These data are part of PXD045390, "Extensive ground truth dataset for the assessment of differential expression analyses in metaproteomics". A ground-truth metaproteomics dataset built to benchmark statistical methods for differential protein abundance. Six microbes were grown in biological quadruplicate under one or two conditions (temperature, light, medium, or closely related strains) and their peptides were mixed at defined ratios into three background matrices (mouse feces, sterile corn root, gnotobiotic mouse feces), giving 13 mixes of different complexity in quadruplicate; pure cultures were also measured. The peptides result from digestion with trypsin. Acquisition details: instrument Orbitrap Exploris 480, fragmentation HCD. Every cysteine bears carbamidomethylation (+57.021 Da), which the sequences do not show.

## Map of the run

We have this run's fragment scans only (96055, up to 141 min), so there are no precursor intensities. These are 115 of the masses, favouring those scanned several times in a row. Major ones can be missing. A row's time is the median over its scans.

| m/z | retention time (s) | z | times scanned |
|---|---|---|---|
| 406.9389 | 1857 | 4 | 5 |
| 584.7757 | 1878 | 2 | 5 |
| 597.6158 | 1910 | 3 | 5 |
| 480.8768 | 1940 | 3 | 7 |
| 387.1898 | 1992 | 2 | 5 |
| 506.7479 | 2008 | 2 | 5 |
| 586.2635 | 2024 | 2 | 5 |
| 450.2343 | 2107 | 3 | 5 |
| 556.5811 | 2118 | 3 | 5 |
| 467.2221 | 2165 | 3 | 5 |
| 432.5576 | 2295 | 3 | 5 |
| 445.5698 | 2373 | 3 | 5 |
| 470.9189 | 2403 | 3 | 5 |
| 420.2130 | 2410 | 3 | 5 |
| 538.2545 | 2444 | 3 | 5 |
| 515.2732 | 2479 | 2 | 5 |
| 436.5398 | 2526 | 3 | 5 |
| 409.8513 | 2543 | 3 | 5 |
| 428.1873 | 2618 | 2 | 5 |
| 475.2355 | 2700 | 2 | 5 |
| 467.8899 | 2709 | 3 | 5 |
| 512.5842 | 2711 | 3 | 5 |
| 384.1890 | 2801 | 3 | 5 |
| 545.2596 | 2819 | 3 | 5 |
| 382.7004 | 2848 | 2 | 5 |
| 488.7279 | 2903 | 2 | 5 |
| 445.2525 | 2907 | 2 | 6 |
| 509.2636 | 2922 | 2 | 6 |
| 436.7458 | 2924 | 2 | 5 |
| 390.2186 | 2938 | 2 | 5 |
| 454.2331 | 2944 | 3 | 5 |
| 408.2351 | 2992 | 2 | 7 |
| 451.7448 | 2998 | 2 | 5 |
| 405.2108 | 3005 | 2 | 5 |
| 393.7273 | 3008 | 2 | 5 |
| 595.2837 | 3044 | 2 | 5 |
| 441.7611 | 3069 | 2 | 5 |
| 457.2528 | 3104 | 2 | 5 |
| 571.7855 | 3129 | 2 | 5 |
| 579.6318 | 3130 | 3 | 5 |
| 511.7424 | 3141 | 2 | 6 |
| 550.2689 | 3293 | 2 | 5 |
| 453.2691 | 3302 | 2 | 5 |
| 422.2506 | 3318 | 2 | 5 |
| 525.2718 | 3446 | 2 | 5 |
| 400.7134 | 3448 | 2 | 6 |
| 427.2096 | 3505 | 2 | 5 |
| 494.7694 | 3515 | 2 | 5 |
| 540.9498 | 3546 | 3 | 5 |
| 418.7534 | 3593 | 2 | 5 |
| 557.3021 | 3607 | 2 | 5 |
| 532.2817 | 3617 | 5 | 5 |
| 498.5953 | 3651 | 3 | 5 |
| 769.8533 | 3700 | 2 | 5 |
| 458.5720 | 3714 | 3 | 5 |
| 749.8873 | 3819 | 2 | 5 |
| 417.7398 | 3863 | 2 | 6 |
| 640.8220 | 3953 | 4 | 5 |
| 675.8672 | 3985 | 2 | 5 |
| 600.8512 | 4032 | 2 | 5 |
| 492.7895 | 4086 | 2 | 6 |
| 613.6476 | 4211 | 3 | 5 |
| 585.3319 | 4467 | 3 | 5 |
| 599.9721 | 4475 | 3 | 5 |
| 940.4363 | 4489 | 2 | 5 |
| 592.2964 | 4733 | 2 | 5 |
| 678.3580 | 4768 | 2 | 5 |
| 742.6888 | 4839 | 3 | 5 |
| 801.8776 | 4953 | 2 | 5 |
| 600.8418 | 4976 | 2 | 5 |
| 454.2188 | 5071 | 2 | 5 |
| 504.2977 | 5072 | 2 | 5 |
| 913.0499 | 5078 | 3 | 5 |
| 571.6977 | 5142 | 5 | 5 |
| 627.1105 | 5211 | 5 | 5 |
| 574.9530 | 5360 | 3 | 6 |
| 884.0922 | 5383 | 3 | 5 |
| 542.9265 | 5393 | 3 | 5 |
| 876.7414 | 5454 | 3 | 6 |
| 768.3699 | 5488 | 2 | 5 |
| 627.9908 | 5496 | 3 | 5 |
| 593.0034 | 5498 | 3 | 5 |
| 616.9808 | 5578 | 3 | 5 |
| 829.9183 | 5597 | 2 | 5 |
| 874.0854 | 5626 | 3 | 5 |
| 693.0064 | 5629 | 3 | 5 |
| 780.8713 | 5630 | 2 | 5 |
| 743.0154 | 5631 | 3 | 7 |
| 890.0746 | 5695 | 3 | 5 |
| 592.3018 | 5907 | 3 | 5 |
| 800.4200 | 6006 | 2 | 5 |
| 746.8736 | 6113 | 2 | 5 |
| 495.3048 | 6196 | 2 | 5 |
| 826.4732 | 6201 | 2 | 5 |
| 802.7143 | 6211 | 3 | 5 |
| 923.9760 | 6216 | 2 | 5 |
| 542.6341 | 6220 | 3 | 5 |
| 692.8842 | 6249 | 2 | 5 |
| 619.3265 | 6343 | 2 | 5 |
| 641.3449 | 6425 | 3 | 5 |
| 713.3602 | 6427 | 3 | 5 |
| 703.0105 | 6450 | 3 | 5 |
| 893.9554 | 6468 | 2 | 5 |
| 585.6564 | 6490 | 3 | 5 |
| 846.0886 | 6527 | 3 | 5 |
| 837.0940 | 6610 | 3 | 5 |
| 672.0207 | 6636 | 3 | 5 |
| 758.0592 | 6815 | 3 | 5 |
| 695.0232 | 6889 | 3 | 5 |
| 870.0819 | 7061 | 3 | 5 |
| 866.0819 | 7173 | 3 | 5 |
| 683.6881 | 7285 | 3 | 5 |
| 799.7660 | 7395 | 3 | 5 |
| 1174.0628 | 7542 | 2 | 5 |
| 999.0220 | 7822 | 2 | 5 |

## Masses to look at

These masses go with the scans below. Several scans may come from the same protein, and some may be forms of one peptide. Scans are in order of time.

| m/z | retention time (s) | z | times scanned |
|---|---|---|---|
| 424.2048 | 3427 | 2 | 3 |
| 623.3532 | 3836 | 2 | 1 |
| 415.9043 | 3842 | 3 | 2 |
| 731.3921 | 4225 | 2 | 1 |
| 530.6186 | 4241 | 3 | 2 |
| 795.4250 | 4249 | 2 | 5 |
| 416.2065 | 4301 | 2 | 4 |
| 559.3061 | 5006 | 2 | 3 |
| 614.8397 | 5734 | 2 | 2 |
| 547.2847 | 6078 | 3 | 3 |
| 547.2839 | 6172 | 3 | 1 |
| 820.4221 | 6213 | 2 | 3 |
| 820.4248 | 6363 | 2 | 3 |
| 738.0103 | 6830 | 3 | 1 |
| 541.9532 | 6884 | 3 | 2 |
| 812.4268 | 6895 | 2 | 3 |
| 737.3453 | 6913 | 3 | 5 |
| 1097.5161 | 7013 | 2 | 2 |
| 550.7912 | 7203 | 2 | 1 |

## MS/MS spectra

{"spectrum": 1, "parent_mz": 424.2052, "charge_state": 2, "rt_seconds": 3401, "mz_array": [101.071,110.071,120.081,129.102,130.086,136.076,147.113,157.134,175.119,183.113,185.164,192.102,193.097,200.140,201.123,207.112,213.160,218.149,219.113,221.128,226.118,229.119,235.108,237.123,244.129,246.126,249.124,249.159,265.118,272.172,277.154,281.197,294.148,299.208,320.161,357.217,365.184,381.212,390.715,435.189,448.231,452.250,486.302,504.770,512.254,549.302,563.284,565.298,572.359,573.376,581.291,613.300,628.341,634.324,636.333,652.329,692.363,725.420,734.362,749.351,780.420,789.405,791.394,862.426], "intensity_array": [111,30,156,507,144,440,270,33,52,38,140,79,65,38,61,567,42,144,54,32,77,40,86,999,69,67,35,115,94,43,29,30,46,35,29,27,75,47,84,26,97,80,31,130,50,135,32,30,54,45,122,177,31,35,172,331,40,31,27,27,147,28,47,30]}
Fragment ions:
  120.081 immonium F
  129.102 y1-H2O
  130.086 y1-NH3
  147.113 y1
  207.112 a2
  235.108 b2
  294.148 y2
  320.161 int(TFA)
  365.184 y3
  512.254 y4
  549.302 y5-CH4SO
  613.300 y5
Top candidate: SFTFAM(+15.99)K
Confidence in the match: 0.99
Probably co-isolated: TYLDKAEAYAK, 3+, precursor 424.89. Ions: y2 218.149, b2 265.118, y3 381.212, y4 452.250, y5 581.291, y6 652.329, b6 692.363, y7 780.420

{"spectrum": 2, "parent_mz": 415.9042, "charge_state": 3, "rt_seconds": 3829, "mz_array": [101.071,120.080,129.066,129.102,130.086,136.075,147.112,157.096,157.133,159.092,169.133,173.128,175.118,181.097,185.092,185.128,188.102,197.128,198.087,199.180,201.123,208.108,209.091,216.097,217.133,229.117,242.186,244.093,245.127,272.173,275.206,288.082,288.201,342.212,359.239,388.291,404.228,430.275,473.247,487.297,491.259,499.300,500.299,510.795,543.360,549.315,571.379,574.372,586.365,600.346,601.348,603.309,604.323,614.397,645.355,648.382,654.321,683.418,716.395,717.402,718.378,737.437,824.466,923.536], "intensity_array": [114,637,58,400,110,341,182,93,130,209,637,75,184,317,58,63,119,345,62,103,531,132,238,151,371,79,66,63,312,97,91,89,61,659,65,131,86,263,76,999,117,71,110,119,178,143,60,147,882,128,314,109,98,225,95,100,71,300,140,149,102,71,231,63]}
Fragment ions:
  101.071 a1
  129.102 y1-H2O
  130.086 y1-NH3
  136.075 immonium Y
  147.112 y1
  159.092 immonium W
  208.108 b2-H2O
  209.091 b2-NH3
  275.206 y2
  388.291 y3
  404.228 b4-H2O
  491.259 b5-H2O
  510.795 y8 2+
  574.372 y4
  654.321 b6-H2O
  737.437 y5
  824.466 y6
  923.536 y7
Top candidate: QPPVSYWLKK
Confidence in the match: 0.99
Probably co-isolated: FPVGAAIR, 2+, precursor 415.75. Ions: y1 175.118, b2 245.127, y2 288.201, y3 359.239, y4 430.275, y5 487.297, y6 586.365, y7 683.418

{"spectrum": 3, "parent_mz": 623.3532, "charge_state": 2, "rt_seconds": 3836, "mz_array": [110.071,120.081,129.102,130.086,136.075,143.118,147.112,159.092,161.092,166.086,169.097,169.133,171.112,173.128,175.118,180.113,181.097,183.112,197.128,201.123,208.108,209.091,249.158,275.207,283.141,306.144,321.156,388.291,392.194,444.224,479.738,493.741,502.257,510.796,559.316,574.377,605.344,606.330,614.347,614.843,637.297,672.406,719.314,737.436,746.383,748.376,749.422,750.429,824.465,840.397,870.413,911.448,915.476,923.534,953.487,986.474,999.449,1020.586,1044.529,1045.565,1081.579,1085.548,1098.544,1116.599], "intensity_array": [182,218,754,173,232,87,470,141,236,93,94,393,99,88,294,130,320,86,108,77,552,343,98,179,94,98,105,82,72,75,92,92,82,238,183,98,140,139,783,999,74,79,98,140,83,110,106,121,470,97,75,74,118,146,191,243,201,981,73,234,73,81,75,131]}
The same neutral mass as scan 2, at another charge and at about the same time. Shared peaks include that scan's y1, y2, y3, y5, y6, y7 and y8 2+.
Fragment ions:
  129.102 y1-H2O
  130.086 y1-NH3
  136.075 immonium Y
  147.112 y1
  159.092 immonium W
  169.133 int(PV-CO)
  197.128 int(PV)
  208.108 b2-H2O
  209.091 b2-NH3
  275.207 y2
  306.144 b3-NH3
  388.291 y3
  510.796 y8 2+
  614.347 precursor-H2O 2+
  614.843 precursor-NH3 2+
  737.436 y5
  746.383 int(PVSYWL)
  824.465 y6
  840.397 b7-H2O
  923.534 y7
  953.487 b8-H2O
  1020.586 y8
  1081.579 b9-H2O
Top candidate: QPPVSYWLKK
Confidence in the match: 0.99

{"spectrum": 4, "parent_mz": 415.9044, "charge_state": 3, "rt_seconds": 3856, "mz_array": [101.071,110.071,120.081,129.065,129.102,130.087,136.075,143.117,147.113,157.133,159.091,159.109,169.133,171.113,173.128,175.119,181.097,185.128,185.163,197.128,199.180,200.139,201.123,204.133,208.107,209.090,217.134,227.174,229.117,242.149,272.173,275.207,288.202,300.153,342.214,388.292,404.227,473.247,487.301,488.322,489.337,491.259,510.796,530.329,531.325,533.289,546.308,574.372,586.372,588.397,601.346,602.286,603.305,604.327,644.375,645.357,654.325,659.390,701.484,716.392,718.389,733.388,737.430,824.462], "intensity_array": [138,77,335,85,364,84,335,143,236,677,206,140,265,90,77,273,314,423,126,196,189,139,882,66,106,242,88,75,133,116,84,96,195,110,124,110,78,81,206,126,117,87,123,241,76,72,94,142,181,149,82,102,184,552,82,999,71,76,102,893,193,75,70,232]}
Same neutral mass as scan 3, at another charge and at about the same time. Recurring here: that scan's y1, y2, y3, y5, y6 and y8 2+.
Fragment ions:
  101.071 a1
  129.102 y1-H2O
  130.087 y1-NH3
  136.075 immonium Y
  147.113 y1
  159.091 immonium W
  208.107 b2-H2O
  209.090 b2-NH3
  275.207 y2
  388.292 y3
  404.227 b4-H2O
  491.259 b5-H2O
  510.796 y8 2+
  574.372 y4
  654.325 b6-H2O
  737.430 y5
  824.462 y6
Top candidate: QPPVSYWLKK
Confidence in the match: 0.99

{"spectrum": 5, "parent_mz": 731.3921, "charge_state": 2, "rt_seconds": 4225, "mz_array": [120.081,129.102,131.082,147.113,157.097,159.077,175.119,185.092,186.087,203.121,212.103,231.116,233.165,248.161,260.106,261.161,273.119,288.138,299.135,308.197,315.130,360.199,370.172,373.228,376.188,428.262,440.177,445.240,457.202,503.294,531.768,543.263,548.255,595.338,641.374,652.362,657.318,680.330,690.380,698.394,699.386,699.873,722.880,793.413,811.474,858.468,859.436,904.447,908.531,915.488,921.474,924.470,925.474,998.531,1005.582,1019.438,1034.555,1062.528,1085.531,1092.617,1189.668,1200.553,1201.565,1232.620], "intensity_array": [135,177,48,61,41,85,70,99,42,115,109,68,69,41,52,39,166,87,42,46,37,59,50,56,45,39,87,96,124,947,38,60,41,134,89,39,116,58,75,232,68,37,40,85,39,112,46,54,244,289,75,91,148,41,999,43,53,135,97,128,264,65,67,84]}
Fragment ions:
  131.082 a2
  157.097 int(PS-CO)
  159.077 b2
  175.119 y1
  185.092 int(PS)
  186.087 int(AN)
  212.103 int(NP)
  273.119 b3
  299.135 int(NPS)
  308.197 int(PPI)
  360.199 y3
  370.172 b4
  440.177 b5-NH3
  457.202 b5
  503.294 y10 2+
  595.338 y12 2+
  641.374 y6
  652.362 y13 2+
  698.394 y7
  722.880 precursor-NH3 2+
  811.474 y8
  908.531 y9
  1005.582 y10
  1092.617 y11
  1189.668 y12
Top candidate: SANPSPPIGPALGQR
Confidence in the match: 0.99

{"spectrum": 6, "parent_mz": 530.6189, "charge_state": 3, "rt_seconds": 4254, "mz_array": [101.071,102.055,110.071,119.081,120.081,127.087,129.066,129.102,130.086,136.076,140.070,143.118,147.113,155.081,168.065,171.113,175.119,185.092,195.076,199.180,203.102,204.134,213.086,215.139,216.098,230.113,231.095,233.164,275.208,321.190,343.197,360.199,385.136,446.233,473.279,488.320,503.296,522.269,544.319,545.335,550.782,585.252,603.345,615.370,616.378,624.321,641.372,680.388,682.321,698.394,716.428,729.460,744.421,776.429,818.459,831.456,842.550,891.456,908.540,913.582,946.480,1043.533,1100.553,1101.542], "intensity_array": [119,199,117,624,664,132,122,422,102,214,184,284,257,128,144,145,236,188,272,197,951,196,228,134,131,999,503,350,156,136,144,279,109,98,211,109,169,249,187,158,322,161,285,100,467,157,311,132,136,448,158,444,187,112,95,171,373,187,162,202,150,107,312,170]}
Relative to scan 5, the neutral mass is about 128.07 Da heavier. Recurring here: scan 5's y1, y3, y6, y7 and y10 2+.
Fragment ions:
  101.071 a2
  129.066 b2
  175.119 y1
  216.098 b3
  321.190 y6 2+
  360.199 y3
  473.279 y4
  503.296 y10 2+
  544.319 y5
  641.372 y6
  682.321 b8
  698.394 y7
Top candidate: AGSANPSPPIGPALGQR
Confidence in the match: 0.99
Probably co-isolated: TQLFGPDDIDNVKK, 3+, precursor 530.60. Ions: y1 147.113, b2 230.113, y2 275.208, b3 343.197, y4 488.320, y5 603.345, y6 716.428, y7 831.456, y8 946.480, y9 1043.533, y10 1100.553

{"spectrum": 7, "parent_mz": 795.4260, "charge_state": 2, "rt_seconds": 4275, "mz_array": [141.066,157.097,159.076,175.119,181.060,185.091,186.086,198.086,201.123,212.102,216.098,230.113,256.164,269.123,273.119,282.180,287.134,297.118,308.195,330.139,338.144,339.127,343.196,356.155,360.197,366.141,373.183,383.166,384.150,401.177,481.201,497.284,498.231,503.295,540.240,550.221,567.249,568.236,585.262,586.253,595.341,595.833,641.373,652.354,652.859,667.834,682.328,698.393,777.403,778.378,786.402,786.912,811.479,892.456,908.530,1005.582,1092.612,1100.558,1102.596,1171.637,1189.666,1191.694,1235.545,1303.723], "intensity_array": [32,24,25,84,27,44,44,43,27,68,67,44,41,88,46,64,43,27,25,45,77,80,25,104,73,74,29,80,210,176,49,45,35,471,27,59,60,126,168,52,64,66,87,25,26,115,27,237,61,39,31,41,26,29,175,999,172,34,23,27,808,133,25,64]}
The same neutral mass as scan 6, at another charge and at about the same time. Recurring here: scan 6's b3, y1, y3, y6, y7 and y10 2+.
Fragment ions:
  141.066 int(SA-H2O)
  157.097 int(PS-CO)
  159.076 int(SA)
  175.119 y1
  185.091 int(PS)
  186.086 int(AN)
  198.086 b3-H2O
  212.102 int(NP)
  216.098 b3
  269.123 b4-H2O
  273.119 int(SAN)
  282.180 int(PAL)
  287.134 b4
  308.195 int(PPI)
  330.139 int(GSAN)
  360.197 y3
  373.183 a5
  383.166 b5-H2O
  384.150 b5-NH3
  401.177 b5
  481.201 b6-NH3
  498.231 b6
  503.295 y10 2+
  567.249 b7-H2O
  568.236 b7-NH3
  585.262 b7
  595.341 y12 2+
  641.373 y6
  652.354 y13 2+
  652.859 y13 2+ isotope
  698.393 y7
  786.912 precursor-NH3 2+
  811.479 y8
  892.456 b10
  908.530 y9
  1005.582 y10
  1092.612 y11
  1189.666 y12
  1303.723 y13
Top candidate: AGSANPSPPIGPALGQR
Confidence in the match: 0.99

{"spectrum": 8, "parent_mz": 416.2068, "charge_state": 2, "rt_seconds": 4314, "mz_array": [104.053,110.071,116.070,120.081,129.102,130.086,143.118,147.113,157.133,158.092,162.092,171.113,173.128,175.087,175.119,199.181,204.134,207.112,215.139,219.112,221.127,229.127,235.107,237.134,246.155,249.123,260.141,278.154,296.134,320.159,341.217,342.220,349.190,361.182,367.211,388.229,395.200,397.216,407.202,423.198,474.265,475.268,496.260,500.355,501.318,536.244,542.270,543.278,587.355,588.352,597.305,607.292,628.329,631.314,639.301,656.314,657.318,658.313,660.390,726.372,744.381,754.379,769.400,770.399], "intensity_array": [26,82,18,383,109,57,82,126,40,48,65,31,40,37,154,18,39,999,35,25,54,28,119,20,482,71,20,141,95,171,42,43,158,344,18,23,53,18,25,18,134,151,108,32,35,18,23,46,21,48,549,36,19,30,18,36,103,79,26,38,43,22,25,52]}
Compared with scan 1, this peptide measures about 16.00 Da lighter. Recurring here: that scan's b2 and y1. Moved by the same mass: scan 1's y2 to 278.154, y3 to 349.190, y4 to 496.260, y5 to 597.305.
Fragment ions:
  104.053 immonium M
  120.081 immonium F
  129.102 y1-H2O
  130.086 y1-NH3
  147.113 y1
  207.112 a2
  219.112 int(FA)
  221.127 int(FT-CO)
  235.107 b2
  249.123 int(FT)
  260.141 y2-H2O
  278.154 y2
  320.159 int(TFA)
  349.190 y3
  407.202 precursor-H2O 2+
  496.260 y4
  536.244 b5-H2O
  597.305 y5
  726.372 y6-H2O
  744.381 y6
Top candidate: SFTFAMK
Confidence in the match: 0.99
Probably co-isolated: ASHVFNLLDAR, 3+, precursor 414.89. Ions: y1 175.119, y2 246.155, b3 296.134, y3 361.182, y4 474.265, b5 542.270, y5 587.355, b6 656.314, b7 769.400

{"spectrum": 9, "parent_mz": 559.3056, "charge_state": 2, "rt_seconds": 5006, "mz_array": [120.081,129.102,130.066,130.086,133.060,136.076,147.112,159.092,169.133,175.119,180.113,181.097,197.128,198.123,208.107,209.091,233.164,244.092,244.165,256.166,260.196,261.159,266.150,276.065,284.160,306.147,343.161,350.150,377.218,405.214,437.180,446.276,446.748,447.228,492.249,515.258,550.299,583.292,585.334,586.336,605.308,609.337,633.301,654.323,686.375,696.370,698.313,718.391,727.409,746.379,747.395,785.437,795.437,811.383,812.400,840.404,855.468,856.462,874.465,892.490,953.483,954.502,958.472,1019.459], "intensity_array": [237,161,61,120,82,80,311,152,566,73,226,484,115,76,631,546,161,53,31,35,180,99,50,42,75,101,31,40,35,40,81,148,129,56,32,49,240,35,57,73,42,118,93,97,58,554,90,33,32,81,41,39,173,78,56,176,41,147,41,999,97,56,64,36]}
Relative to scan 2, this peptide measures about 128.09 Da lighter. Shared peaks include that scan's y1. Shifted by that mass: that scan's y3 to 260.196 (y2 here), y4 to 446.276 (y3 here), y5 to 609.337 (y4 here), y6 to 696.370 (y5 here), y7 to 795.437 (y6 here).
Fragment ions:
  129.102 y1-H2O
  130.086 y1-NH3
  136.076 immonium Y
  147.112 y1
  159.092 immonium W
  169.133 int(PV-CO)
  197.128 int(PV)
  198.123 a2
  208.107 b2-H2O
  209.091 b2-NH3
  260.196 y2
  266.150 int(PVS-H2O)
  284.160 int(PVS)
  306.147 b3-NH3
  350.150 int(YW)
  405.214 b4-NH3
  437.180 int(SYW)
  446.276 y3
  446.748 y7 2+
  492.249 b5-NH3
  550.299 precursor-H2O 2+
  609.337 y4
  633.301 int(PVSYW)
  654.323 b6-H2O
  696.370 y5
  795.437 y6
  840.404 b7-H2O
  892.490 y7
  953.483 b8-H2O
Top candidate: QPPVSYWLK
Confidence in the match: 0.99

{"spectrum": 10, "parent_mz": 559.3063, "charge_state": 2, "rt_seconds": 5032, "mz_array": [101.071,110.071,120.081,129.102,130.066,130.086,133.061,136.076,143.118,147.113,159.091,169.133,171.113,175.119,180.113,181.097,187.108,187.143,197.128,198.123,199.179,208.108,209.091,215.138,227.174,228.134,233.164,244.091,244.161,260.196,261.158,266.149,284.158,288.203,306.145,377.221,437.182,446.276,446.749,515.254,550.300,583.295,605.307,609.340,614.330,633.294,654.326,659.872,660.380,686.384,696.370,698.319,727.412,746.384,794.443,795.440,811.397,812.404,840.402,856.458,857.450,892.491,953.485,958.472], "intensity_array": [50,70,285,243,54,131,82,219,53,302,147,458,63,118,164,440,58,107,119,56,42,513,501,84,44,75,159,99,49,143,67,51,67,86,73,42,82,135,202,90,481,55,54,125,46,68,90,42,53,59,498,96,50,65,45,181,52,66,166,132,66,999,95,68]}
The same precursor as scan 9 and at about the same time. Recurring here: that scan's y1, y2, y3, y4, y5, y6, y7 and y7 2+.
Fragment ions:
  101.071 a1
  129.102 y1-H2O
  130.086 y1-NH3
  136.076 immonium Y
  147.113 y1
  159.091 immonium W
  169.133 int(PV-CO)
  187.108 int(VS)
  197.128 int(PV)
  198.123 a2
  208.108 b2-H2O
  209.091 b2-NH3
  260.196 y2
  266.149 int(PVS-H2O)
  284.158 int(PVS)
  306.145 b3-NH3
  437.182 int(SYW)
  446.276 y3
  446.749 y7 2+
  550.300 precursor-H2O 2+
  609.340 y4
  654.326 b6-H2O
  696.370 y5
  746.384 int(PVSYWL)
  795.440 y6
  840.402 b7-H2O
  892.491 y7
  953.485 b8-H2O
Top candidate: QPPVSYWLK
Confidence in the match: 0.99

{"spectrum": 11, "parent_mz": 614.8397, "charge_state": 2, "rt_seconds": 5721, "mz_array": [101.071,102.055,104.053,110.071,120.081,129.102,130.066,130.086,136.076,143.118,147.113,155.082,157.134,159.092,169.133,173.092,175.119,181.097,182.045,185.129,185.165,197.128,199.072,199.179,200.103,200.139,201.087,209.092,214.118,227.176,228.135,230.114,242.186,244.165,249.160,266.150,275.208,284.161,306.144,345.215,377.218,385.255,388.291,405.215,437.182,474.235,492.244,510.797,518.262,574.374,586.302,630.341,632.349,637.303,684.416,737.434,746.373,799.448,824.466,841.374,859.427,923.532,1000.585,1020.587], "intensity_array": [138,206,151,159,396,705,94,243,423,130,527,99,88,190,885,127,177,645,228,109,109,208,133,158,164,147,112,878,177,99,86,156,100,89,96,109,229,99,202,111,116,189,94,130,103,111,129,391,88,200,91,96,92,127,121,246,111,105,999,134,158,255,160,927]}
Against scan 2, this peptide measures about 17.03 Da lighter. The peaks in common include scan 2's y1, y2, y3, y4, y5, y6, y7 and y8 2+.
Fragment ions:
  101.071 immonium Q
  129.102 y1-H2O
  130.086 y1-NH3
  136.076 immonium Y
  147.113 y1
  159.092 immonium W
  169.133 int(PV-CO)
  181.097 a2
  197.128 int(PV)
  209.092 b2
  242.186 int(LK)
  266.150 int(PVS-H2O)
  275.208 y2
  284.161 int(PVS)
  306.144 b3
  377.218 a4
  388.291 y3
  405.215 b4
  437.182 int(SYW)
  474.235 b5-H2O
  492.244 b5
  510.797 y8 2+
  574.374 y4
  637.303 b6-H2O
  737.434 y5
  824.466 y6
  923.532 y7
  1020.587 y8
Top candidate: (-17.03)-QPPVSYWLKK
Confidence in the match: 0.99

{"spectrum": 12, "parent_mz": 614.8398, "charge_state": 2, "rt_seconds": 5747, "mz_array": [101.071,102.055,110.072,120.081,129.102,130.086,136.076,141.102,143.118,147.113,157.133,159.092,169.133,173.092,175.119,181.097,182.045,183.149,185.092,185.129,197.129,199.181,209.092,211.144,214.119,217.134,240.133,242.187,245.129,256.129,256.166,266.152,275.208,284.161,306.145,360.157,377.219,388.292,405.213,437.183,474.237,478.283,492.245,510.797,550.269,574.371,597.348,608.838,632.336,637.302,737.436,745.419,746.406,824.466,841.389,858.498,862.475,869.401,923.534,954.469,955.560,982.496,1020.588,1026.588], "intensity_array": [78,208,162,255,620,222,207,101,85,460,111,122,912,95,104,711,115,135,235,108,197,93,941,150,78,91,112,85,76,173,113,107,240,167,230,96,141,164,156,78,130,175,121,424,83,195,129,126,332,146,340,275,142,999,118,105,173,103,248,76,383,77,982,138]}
The same precursor as scan 11 and at about the same time. Recurring here: that scan's y2, y3, y4, y5, y6, y7, y8 and y8 2+.
Fragment ions:
  101.071 immonium Q
  129.102 y1-H2O
  130.086 y1-NH3
  136.076 immonium Y
  147.113 y1
  159.092 immonium W
  169.133 int(PV-CO)
  181.097 a2
  197.129 int(PV)
  209.092 b2
  242.187 int(LK)
  266.152 int(PVS-H2O)
  275.208 y2
  284.161 int(PVS)
  306.145 b3
  377.219 a4
  388.292 y3
  405.213 b4
  437.183 int(SYW)
  474.237 b5-H2O
  492.245 b5
  510.797 y8 2+
  550.269 int(SYWL)
  574.371 y4
  637.302 b6-H2O
  737.436 y5
  824.466 y6
  841.389 b7
  923.534 y7
  954.469 b8
  1020.588 y8
Top candidate: (-17.03)-QPPVSYWLKK
Confidence in the match: 0.99

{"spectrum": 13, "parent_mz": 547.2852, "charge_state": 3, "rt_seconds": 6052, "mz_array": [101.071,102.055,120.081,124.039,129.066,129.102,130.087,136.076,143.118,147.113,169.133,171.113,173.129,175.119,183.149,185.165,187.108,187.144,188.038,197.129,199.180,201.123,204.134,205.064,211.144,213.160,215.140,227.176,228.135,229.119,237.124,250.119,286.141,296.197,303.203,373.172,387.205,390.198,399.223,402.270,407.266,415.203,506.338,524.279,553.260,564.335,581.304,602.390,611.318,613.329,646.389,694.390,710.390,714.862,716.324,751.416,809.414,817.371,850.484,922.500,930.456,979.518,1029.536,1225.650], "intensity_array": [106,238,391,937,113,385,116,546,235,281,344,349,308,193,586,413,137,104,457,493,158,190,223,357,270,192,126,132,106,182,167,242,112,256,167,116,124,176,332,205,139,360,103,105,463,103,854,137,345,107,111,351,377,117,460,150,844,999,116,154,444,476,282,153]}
Fragment ions:
  101.071 immonium Q
  129.102 y1-H2O
  130.087 y1-NH3
  136.076 immonium Y
  147.113 y1
  205.064 b2
  296.197 int(PVV)
  373.172 y3-NH3
  387.205 a4
  390.198 y3
  407.266 int(PIPV)
  415.203 b4
  553.260 y4
  611.318 b6
  613.329 y10 2+
  646.389 b7-CH4SO
  710.390 b7
  716.324 y5
  817.371 y6
  930.456 y7
  1225.650 y10
Top candidate: GM(+15.99)PIPVVITYYQDK
Confidence in the match: 0.99
Probably co-isolated: LGIDLGFTTR, 2+, precursor 546.81. Ions: b2 171.113, y1 175.119, b4 399.223, y4 524.279, y5 581.304, y6 694.390, y7 809.414, y8 922.500, y9 979.518

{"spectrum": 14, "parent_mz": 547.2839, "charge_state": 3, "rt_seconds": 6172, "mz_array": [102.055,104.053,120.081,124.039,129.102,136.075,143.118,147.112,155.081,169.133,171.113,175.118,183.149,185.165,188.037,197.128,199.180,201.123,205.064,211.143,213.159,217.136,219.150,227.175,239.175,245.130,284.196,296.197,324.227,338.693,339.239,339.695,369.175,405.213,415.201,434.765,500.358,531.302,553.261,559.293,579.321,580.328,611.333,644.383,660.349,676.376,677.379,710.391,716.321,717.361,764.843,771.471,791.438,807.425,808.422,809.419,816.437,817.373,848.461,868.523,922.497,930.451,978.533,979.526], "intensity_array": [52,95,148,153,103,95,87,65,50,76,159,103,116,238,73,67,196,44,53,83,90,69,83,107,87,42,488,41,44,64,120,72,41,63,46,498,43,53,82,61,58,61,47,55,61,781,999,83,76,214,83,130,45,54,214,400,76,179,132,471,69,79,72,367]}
The same precursor as scan 13, but 2 min later. Recurring here: scan 13's b2, b4, b7, y1, y4, y5, y6 and y7.
Fragment ions:
  104.053 immonium M
  129.102 y1-H2O
  136.075 immonium Y
  147.112 y1
  205.064 b2
  415.201 b4
  553.261 y4
  710.391 b7
  716.321 y5
  817.373 y6
  930.451 y7
Top candidate: GM(+15.99)PIPVVITYYQDK
Confidence in the match: 0.90
Probably co-isolated: ILPGDVVLLR, 2+, precursor 547.85. Ions: y1 175.118, b2 227.175, b3 324.227, y4 500.358, y7 771.471, y8 868.523

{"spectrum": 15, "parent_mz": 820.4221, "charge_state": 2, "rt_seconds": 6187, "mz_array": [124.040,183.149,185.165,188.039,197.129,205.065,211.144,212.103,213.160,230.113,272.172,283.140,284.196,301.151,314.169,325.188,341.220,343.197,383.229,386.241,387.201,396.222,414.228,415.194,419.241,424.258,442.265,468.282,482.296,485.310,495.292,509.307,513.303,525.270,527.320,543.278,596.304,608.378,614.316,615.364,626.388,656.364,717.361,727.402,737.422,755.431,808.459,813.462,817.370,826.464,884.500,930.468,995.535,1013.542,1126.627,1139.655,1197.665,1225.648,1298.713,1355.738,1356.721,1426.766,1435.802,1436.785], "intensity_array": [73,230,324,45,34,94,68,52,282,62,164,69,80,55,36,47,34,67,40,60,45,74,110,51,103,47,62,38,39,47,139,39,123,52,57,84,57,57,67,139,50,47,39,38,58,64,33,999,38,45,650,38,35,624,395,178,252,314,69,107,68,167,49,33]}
The same neutral mass as scan 14, in a different charge state and at about the same time. The peaks in common include that scan's b2, b4, y6 and y7.
Fragment ions:
  205.065 b2
  415.194 b4
  817.370 y6
  930.468 y7
  1225.648 y10
  1435.802 y12
Top candidate: GM(+15.99)PIPVVITYYQDK
Confidence in the match: 0.90
Probably co-isolated: LVAGTALEAPTPVFPR, 2+, precursor 819.96. Ions: b2 213.160, y2 272.172, b3 284.196, b4 341.220, y3 419.241, b5 442.265, b6 513.303, y5 615.364, b7 626.388, b8 755.431, y7 813.462, b9 826.464, y8 884.500, y9 1013.542, y10 1126.627, y11 1197.665, y12 1298.713, y13 1355.738, y14 1426.766

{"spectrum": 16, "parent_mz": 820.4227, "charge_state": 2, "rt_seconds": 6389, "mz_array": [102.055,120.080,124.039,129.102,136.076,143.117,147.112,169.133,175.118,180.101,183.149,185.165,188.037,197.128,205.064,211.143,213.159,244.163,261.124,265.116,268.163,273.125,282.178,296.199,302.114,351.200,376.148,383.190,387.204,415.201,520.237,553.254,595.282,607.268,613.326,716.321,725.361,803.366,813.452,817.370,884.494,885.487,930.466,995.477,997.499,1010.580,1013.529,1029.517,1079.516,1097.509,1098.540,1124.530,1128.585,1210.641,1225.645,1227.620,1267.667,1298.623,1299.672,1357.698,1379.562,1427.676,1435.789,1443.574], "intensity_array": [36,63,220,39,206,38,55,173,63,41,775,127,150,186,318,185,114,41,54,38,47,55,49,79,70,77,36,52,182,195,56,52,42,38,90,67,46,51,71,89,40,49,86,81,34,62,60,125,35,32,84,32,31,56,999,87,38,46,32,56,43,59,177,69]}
The same neutral mass as scan 14, in a different charge state, but 4 min later. The peaks in common include scan 14's b2, b4, y1, y4, y5, y6 and y7.
Fragment ions:
  129.102 y1-H2O
  136.076 immonium Y
  147.112 y1
  205.064 b2
  302.114 b3
  351.200 b4-CH4SO
  387.204 a4
  415.201 b4
  553.254 y4
  613.326 y10 2+
  716.321 y5
  817.370 y6
  930.466 y7
  1029.517 y8
  1128.585 y9
  1225.645 y10
  1435.789 y12
Top candidate: GM(+15.99)PIPVVITYYQDK
Confidence in the match: 0.99

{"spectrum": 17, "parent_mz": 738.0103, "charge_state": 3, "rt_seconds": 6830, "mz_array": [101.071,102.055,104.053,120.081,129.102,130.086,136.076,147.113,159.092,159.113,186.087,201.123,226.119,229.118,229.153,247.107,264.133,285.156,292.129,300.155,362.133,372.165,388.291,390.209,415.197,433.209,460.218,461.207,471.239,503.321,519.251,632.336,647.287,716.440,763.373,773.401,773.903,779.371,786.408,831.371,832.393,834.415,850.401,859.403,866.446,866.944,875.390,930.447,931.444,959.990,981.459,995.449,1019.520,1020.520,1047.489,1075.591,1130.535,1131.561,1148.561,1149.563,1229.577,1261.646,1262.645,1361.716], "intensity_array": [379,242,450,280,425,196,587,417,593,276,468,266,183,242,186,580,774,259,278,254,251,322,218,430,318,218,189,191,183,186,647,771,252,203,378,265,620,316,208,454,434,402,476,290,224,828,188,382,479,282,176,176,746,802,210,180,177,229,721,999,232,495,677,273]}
Fragment ions:
  102.055 immonium E
  104.053 immonium M
  390.209 y4
  519.251 y5
  632.336 y6
  763.373 y7
  834.415 y8
  875.390 b8
  981.459 y9
Top candidate: M(+15.99)KDLNAADVEGAM(+15.99)AMIEGSAR
Confidence in the match: 0.65
Other candidates: M(+15.99)KDLNAADVEGAMAM(+15.99)IEGSAR 0.20
Probably co-isolated: QYSVWGQVIEGMDNVDKIK, 3+, precursor 737.03. Ions: y1 147.113, b2 292.129, y3 388.291, y4 503.321, y9 1019.520, y10 1148.561, y11 1261.646

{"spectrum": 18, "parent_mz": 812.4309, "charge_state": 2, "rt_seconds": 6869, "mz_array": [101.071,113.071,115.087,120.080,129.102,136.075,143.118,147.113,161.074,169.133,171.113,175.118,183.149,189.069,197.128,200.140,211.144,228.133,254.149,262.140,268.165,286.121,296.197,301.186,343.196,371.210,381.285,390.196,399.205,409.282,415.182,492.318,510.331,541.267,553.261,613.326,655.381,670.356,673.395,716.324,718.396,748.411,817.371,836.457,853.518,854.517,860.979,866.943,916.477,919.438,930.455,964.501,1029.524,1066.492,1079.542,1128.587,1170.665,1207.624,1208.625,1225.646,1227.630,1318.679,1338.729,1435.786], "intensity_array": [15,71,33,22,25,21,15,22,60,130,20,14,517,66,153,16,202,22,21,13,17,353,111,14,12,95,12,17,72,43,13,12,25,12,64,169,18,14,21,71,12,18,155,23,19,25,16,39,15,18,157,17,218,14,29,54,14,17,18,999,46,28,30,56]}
Relative to scan 15, this peptide measures about 15.98 Da lighter. Recurring here: that scan's y6, y7, y10 and y12. Moved by the same mass: scan 15's b4 to 399.205.
Fragment ions:
  101.071 immonium Q
  129.102 y1-H2O
  136.075 immonium Y
  147.113 y1
  161.074 a2
  169.133 int(PV-CO)
  183.149 int(PI-CO)
  189.069 b2
  197.128 int(PV)
  211.144 int(PI)
  262.140 y2
  286.121 b3
  296.197 int(PVV)
  371.210 a4
  390.196 y3
  399.205 b4
  409.282 int(IPVV)
  510.331 int(PVVIT)
  541.267 int(ITYY)
  553.261 y4
  613.326 y10 2+
  673.395 int(PVVITY)
  716.324 y5
  718.396 y12 2+
  817.371 y6
  930.455 y7
  1029.524 y8
  1128.587 y9
  1207.624 y10-H2O
  1208.625 y10-NH3
  1225.646 y10
  1338.729 y11
  1435.786 y12
Top candidate: GMPIPVVITYYQDK
Confidence in the match: 0.99

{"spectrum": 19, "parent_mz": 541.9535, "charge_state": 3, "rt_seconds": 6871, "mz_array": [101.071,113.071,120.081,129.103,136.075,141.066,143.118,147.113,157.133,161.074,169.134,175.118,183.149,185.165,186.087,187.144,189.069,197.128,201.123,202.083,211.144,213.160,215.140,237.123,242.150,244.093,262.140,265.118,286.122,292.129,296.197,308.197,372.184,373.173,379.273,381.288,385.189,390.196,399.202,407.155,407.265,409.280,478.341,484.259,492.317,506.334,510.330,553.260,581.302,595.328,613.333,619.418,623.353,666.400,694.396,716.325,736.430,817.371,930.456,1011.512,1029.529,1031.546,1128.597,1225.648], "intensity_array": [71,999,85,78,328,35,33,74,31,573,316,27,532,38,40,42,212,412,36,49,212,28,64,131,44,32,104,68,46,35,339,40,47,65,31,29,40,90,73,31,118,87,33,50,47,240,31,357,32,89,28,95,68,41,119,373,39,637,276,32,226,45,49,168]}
Same neutral mass as scan 18, in a different charge state and at about the same time. The peaks in common include scan 18's y4, y5, y6, y7, y8, y9, y10 and y10 2+.
Fragment ions:
  101.071 immonium Q
  129.103 y1-H2O
  136.075 immonium Y
  147.113 y1
  161.074 a2
  169.134 int(PV-CO)
  183.149 int(PI-CO)
  185.165 int(VI-CO)
  187.144 int(IT-CO)
  189.069 b2
  197.128 int(PV)
  211.144 int(PI)
  213.160 int(VI)
  215.140 int(IT)
  237.123 int(TY-CO)
  244.093 int(QD)
  262.140 y2
  265.118 int(TY)
  286.122 b3
  292.129 int(YQ)
  296.197 int(PVV)
  308.197 int(PIP)
  372.184 y3-H2O
  373.173 y3-NH3
  390.196 y3
  399.202 b4
  407.155 int(YQD)
  407.265 int(PIPV)
  409.280 int(IPVV)
  506.334 int(PIPVV)
  510.330 int(PVVIT)
  553.260 y4
  595.328 b6
  613.333 y10 2+
  619.418 int(PIPVVI)
  666.400 a7
  694.396 b7
  716.325 y5
  817.371 y6
  930.456 y7
  1011.512 y8-H2O
  1029.529 y8
  1128.597 y9
  1225.648 y10
Top candidate: GMPIPVVITYYQDK
Confidence in the match: 0.99

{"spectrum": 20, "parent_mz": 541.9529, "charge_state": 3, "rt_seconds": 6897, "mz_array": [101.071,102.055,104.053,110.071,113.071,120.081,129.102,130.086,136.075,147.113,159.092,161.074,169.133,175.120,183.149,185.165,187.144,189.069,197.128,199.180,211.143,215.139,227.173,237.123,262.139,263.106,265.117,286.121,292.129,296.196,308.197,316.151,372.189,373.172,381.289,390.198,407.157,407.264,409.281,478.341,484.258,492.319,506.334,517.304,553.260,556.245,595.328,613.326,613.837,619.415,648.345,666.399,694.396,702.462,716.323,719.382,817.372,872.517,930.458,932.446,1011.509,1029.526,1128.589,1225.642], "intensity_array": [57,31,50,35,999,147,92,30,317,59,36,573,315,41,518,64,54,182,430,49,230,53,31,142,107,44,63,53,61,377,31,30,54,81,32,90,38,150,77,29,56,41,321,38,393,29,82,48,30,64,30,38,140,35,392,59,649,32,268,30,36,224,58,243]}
Same precursor as scan 19 and at about the same time. Shared peaks include scan 19's y4, y5, y6, y7, y8, y9, y10 and y10 2+.
Fragment ions:
  101.071 immonium Q
  104.053 immonium M
  129.102 y1-H2O
  130.086 y1-NH3
  136.075 immonium Y
  147.113 y1
  161.074 a2
  169.133 int(PV-CO)
  183.149 int(PI-CO)
  187.144 int(IT-CO)
  189.069 b2
  197.128 int(PV)
  211.143 int(PI)
  215.139 int(IT)
  237.123 int(TY-CO)
  262.139 y2
  265.117 int(TY)
  286.121 b3
  292.129 int(YQ)
  296.196 int(PVV)
  308.197 int(PIP)
  372.189 y3-H2O
  373.172 y3-NH3
  390.198 y3
  407.157 int(YQD)
  407.264 int(PIPV)
  409.281 int(IPVV)
  506.334 int(PIPVV)
  553.260 y4
  595.328 b6
  613.326 y10 2+
  619.415 int(PIPVVI)
  666.399 a7
  694.396 b7
  716.323 y5
  817.372 y6
  930.458 y7
  1011.509 y8-H2O
  1029.526 y8
  1128.589 y9
  1225.642 y10
Top candidate: GMPIPVVITYYQDK
Confidence in the match: 0.99

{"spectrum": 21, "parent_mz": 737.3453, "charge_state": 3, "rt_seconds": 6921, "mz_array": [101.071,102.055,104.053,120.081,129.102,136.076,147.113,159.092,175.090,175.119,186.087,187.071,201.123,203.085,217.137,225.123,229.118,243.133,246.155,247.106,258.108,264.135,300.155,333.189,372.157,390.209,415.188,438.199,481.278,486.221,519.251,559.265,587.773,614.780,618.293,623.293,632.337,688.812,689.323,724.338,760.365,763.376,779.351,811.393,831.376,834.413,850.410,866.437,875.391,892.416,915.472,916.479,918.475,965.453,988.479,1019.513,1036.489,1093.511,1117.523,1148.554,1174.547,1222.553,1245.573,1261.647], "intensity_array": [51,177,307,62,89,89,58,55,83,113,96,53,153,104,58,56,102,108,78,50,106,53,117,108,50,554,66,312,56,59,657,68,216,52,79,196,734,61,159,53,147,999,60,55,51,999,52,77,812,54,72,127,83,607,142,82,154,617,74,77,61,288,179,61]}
Fragment ions:
  102.055 immonium E
  104.053 immonium M
  175.090 int(AM-CO)
  175.119 y1
  186.087 int(NA)
  187.071 int(AD)
  201.123 int(DL-CO)
  203.085 int(AM)
  225.123 int(IE-H2O)
  229.118 int(DL)
  243.133 int(IE)
  246.155 y2
  258.108 int(AAD)
  300.155 int(ADI)
  333.189 y3
  390.209 y4
  438.199 b8 2+
  519.251 y5
  559.265 b10 2+
  587.773 b11 2+
  614.780 b12-NH3 2+
  618.293 b5
  623.293 b12 2+
  632.337 y6
  688.812 b13 2+
  689.323 b6
  760.365 b7
  763.376 y7
  811.393 b8-CH4SO
  834.413 y8
  875.391 b8
  965.453 y9
  988.479 b9
  1036.489 y10
  1093.511 y11
  1117.523 b10
  1174.547 b11
  1222.553 y12
  1245.573 b12
Top candidate: M(+15.99)KDLNAADIEGAMAMIEGSAR
Confidence in the match: 0.99

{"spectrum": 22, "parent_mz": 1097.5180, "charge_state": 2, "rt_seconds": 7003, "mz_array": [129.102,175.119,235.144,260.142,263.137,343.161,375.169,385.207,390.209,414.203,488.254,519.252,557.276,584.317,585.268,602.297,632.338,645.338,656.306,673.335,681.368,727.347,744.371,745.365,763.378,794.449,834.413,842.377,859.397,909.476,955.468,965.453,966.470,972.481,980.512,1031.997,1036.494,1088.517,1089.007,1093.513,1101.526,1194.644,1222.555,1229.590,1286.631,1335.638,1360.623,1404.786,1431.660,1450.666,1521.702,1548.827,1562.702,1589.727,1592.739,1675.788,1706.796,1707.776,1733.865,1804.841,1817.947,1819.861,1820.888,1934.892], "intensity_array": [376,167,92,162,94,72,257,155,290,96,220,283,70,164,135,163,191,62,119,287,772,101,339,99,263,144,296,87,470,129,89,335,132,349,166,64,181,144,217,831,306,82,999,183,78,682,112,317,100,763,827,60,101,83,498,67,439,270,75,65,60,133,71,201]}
Against scan 21, the neutral mass is about 15.99 Da lighter. Shared peaks include scan 21's y5, y6, y7, y8, y9, y10, y11 and y12. Shifted by that mass: scan 21's b5 to 602.297, b6 to 673.335, b7 to 744.371, b8 to 859.397, b9 to 972.481.
Fragment ions:
  175.119 y1
  260.142 b2
  343.161 int(DLN)
  375.169 b3
  390.209 y4
  488.254 b4
  519.252 y5
  585.268 b5-NH3
  602.297 b5
  632.338 y6
  645.338 a6
  656.306 b6-NH3
  673.335 b6
  727.347 b7-NH3
  744.371 b7
  745.365 y7-H2O
  763.378 y7
  834.413 y8
  842.377 b8-NH3
  859.397 b8
  965.453 y9
  972.481 b9
  1031.997 y20 2+
  1036.494 y10
  1088.517 precursor-H2O 2+
  1089.007 precursor-NH3 2+
  1093.513 y11
  1101.526 b10
  1222.555 y12
  1229.590 b12
  1335.638 y13
  1360.623 b13
  1431.660 b14
  1450.666 y14
  1521.702 y15
  1562.702 b15
  1592.739 y16
  1675.788 b16
  1706.796 y17
  1804.841 b17
  1819.861 y18
  1934.892 y19
Top candidate: MKDLNAADIEGAMAMIEGSAR
Confidence in the match: 0.99
Probably co-isolated: YVIGPDGSPLTIADLPPPNTR, 2+, precursor 1097.08. Ions: b2 263.137, y5 584.317, y6 681.368, y7 794.449, y8 909.476, y9 980.512, y11 1194.644, y13 1404.786, y18 1817.947

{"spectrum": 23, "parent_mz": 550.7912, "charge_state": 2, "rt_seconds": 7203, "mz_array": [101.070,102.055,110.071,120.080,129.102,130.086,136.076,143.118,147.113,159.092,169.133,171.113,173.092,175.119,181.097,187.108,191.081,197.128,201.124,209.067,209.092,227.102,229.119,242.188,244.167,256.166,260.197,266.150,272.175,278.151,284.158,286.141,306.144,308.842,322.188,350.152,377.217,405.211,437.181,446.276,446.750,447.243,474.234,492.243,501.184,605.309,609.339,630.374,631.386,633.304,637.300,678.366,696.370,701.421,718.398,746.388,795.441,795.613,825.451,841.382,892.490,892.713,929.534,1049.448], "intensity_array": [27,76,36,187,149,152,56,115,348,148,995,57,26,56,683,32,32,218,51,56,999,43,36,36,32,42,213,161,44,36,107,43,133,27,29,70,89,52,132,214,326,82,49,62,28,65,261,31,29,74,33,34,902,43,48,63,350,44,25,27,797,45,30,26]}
Relative to scan 9, the neutral mass is about 17.03 Da lighter. Recurring here: scan 9's y1, y2, y3, y4, y5, y6, y7 and y7 2+.
Fragment ions:
  101.070 immonium Q
  129.102 y1-H2O
  130.086 y1-NH3
  136.076 immonium Y
  147.113 y1
  159.092 immonium W
  169.133 int(PV-CO)
  181.097 a2
  187.108 int(VS)
  191.081 b2-H2O
  197.128 int(PV)
  209.092 b2
  242.188 y2-H2O
  260.197 y2
  266.150 int(PVS-H2O)
  278.151 a3
  284.158 int(PVS)
  306.144 b3
  350.152 int(YW)
  377.217 a4
  405.211 b4
  437.181 int(SYW)
  446.276 y3
  446.750 y7 2+
  474.234 b5-H2O
  492.243 b5
  609.339 y4
  633.304 int(PVSYW)
  637.300 b6-H2O
  678.366 y5-H2O
  696.370 y5
  746.388 int(PVSYWL)
  795.441 y6
  841.382 b7
  892.490 y7
Top candidate: (-17.03)-QPPVSYWLK
Confidence in the match: 0.99

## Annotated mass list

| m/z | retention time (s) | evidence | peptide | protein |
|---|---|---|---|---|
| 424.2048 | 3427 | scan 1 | SFTFAM(+15.99)K | rplK |
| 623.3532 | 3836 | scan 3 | QPPVSYWLKK | rplK |
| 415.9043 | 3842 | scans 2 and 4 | QPPVSYWLKK | rplK |
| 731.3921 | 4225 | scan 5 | SANPSPPIGPALGQR | rplK |
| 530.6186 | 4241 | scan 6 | AGSANPSPPIGPALGQR | rplK |
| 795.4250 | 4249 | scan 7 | AGSANPSPPIGPALGQR | rplK |
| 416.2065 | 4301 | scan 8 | SFTFAMK | rplK |
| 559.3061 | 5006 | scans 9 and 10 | QPPVSYWLK | rplK |
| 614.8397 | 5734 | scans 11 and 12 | (-17.03)-QPPVSYWLKK | rplK |
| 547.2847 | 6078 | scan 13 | GM(+15.99)PIPVVITYYQDK | rplK |
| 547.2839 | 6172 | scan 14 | GM(+15.99)PIPVVITYYQDK | rplK |
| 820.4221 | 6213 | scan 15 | GM(+15.99)PIPVVITYYQDK | rplK |
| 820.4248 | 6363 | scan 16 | GM(+15.99)PIPVVITYYQDK | rplK |
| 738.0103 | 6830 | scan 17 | M(+15.99)KDLNAADVEGAM(+15.99)AMIEGSAR (site uncertain) | a variant or close relative of rplK |
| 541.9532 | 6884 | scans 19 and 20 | GMPIPVVITYYQDK | rplK |
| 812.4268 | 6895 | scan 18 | GMPIPVVITYYQDK | rplK |
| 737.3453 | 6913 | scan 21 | M(+15.99)KDLNAADIEGAMAMIEGSAR | rplK |
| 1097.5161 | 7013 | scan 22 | MKDLNAADIEGAMAMIEGSAR | rplK |
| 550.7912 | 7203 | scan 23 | (-17.03)-QPPVSYWLK | rplK |

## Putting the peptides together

- Scans 1, 2, 3, 4, 5, 6, 7, 8, 9, 10, 11, 12, 13, 14, 15, 16, 17, 18, 19, 20, 21, 22 and 23: 8 peptides of Large ribosomal subunit protein uL11 (rplK, Q1MIF4, Rhizobium johnstonii) or of its close relatives.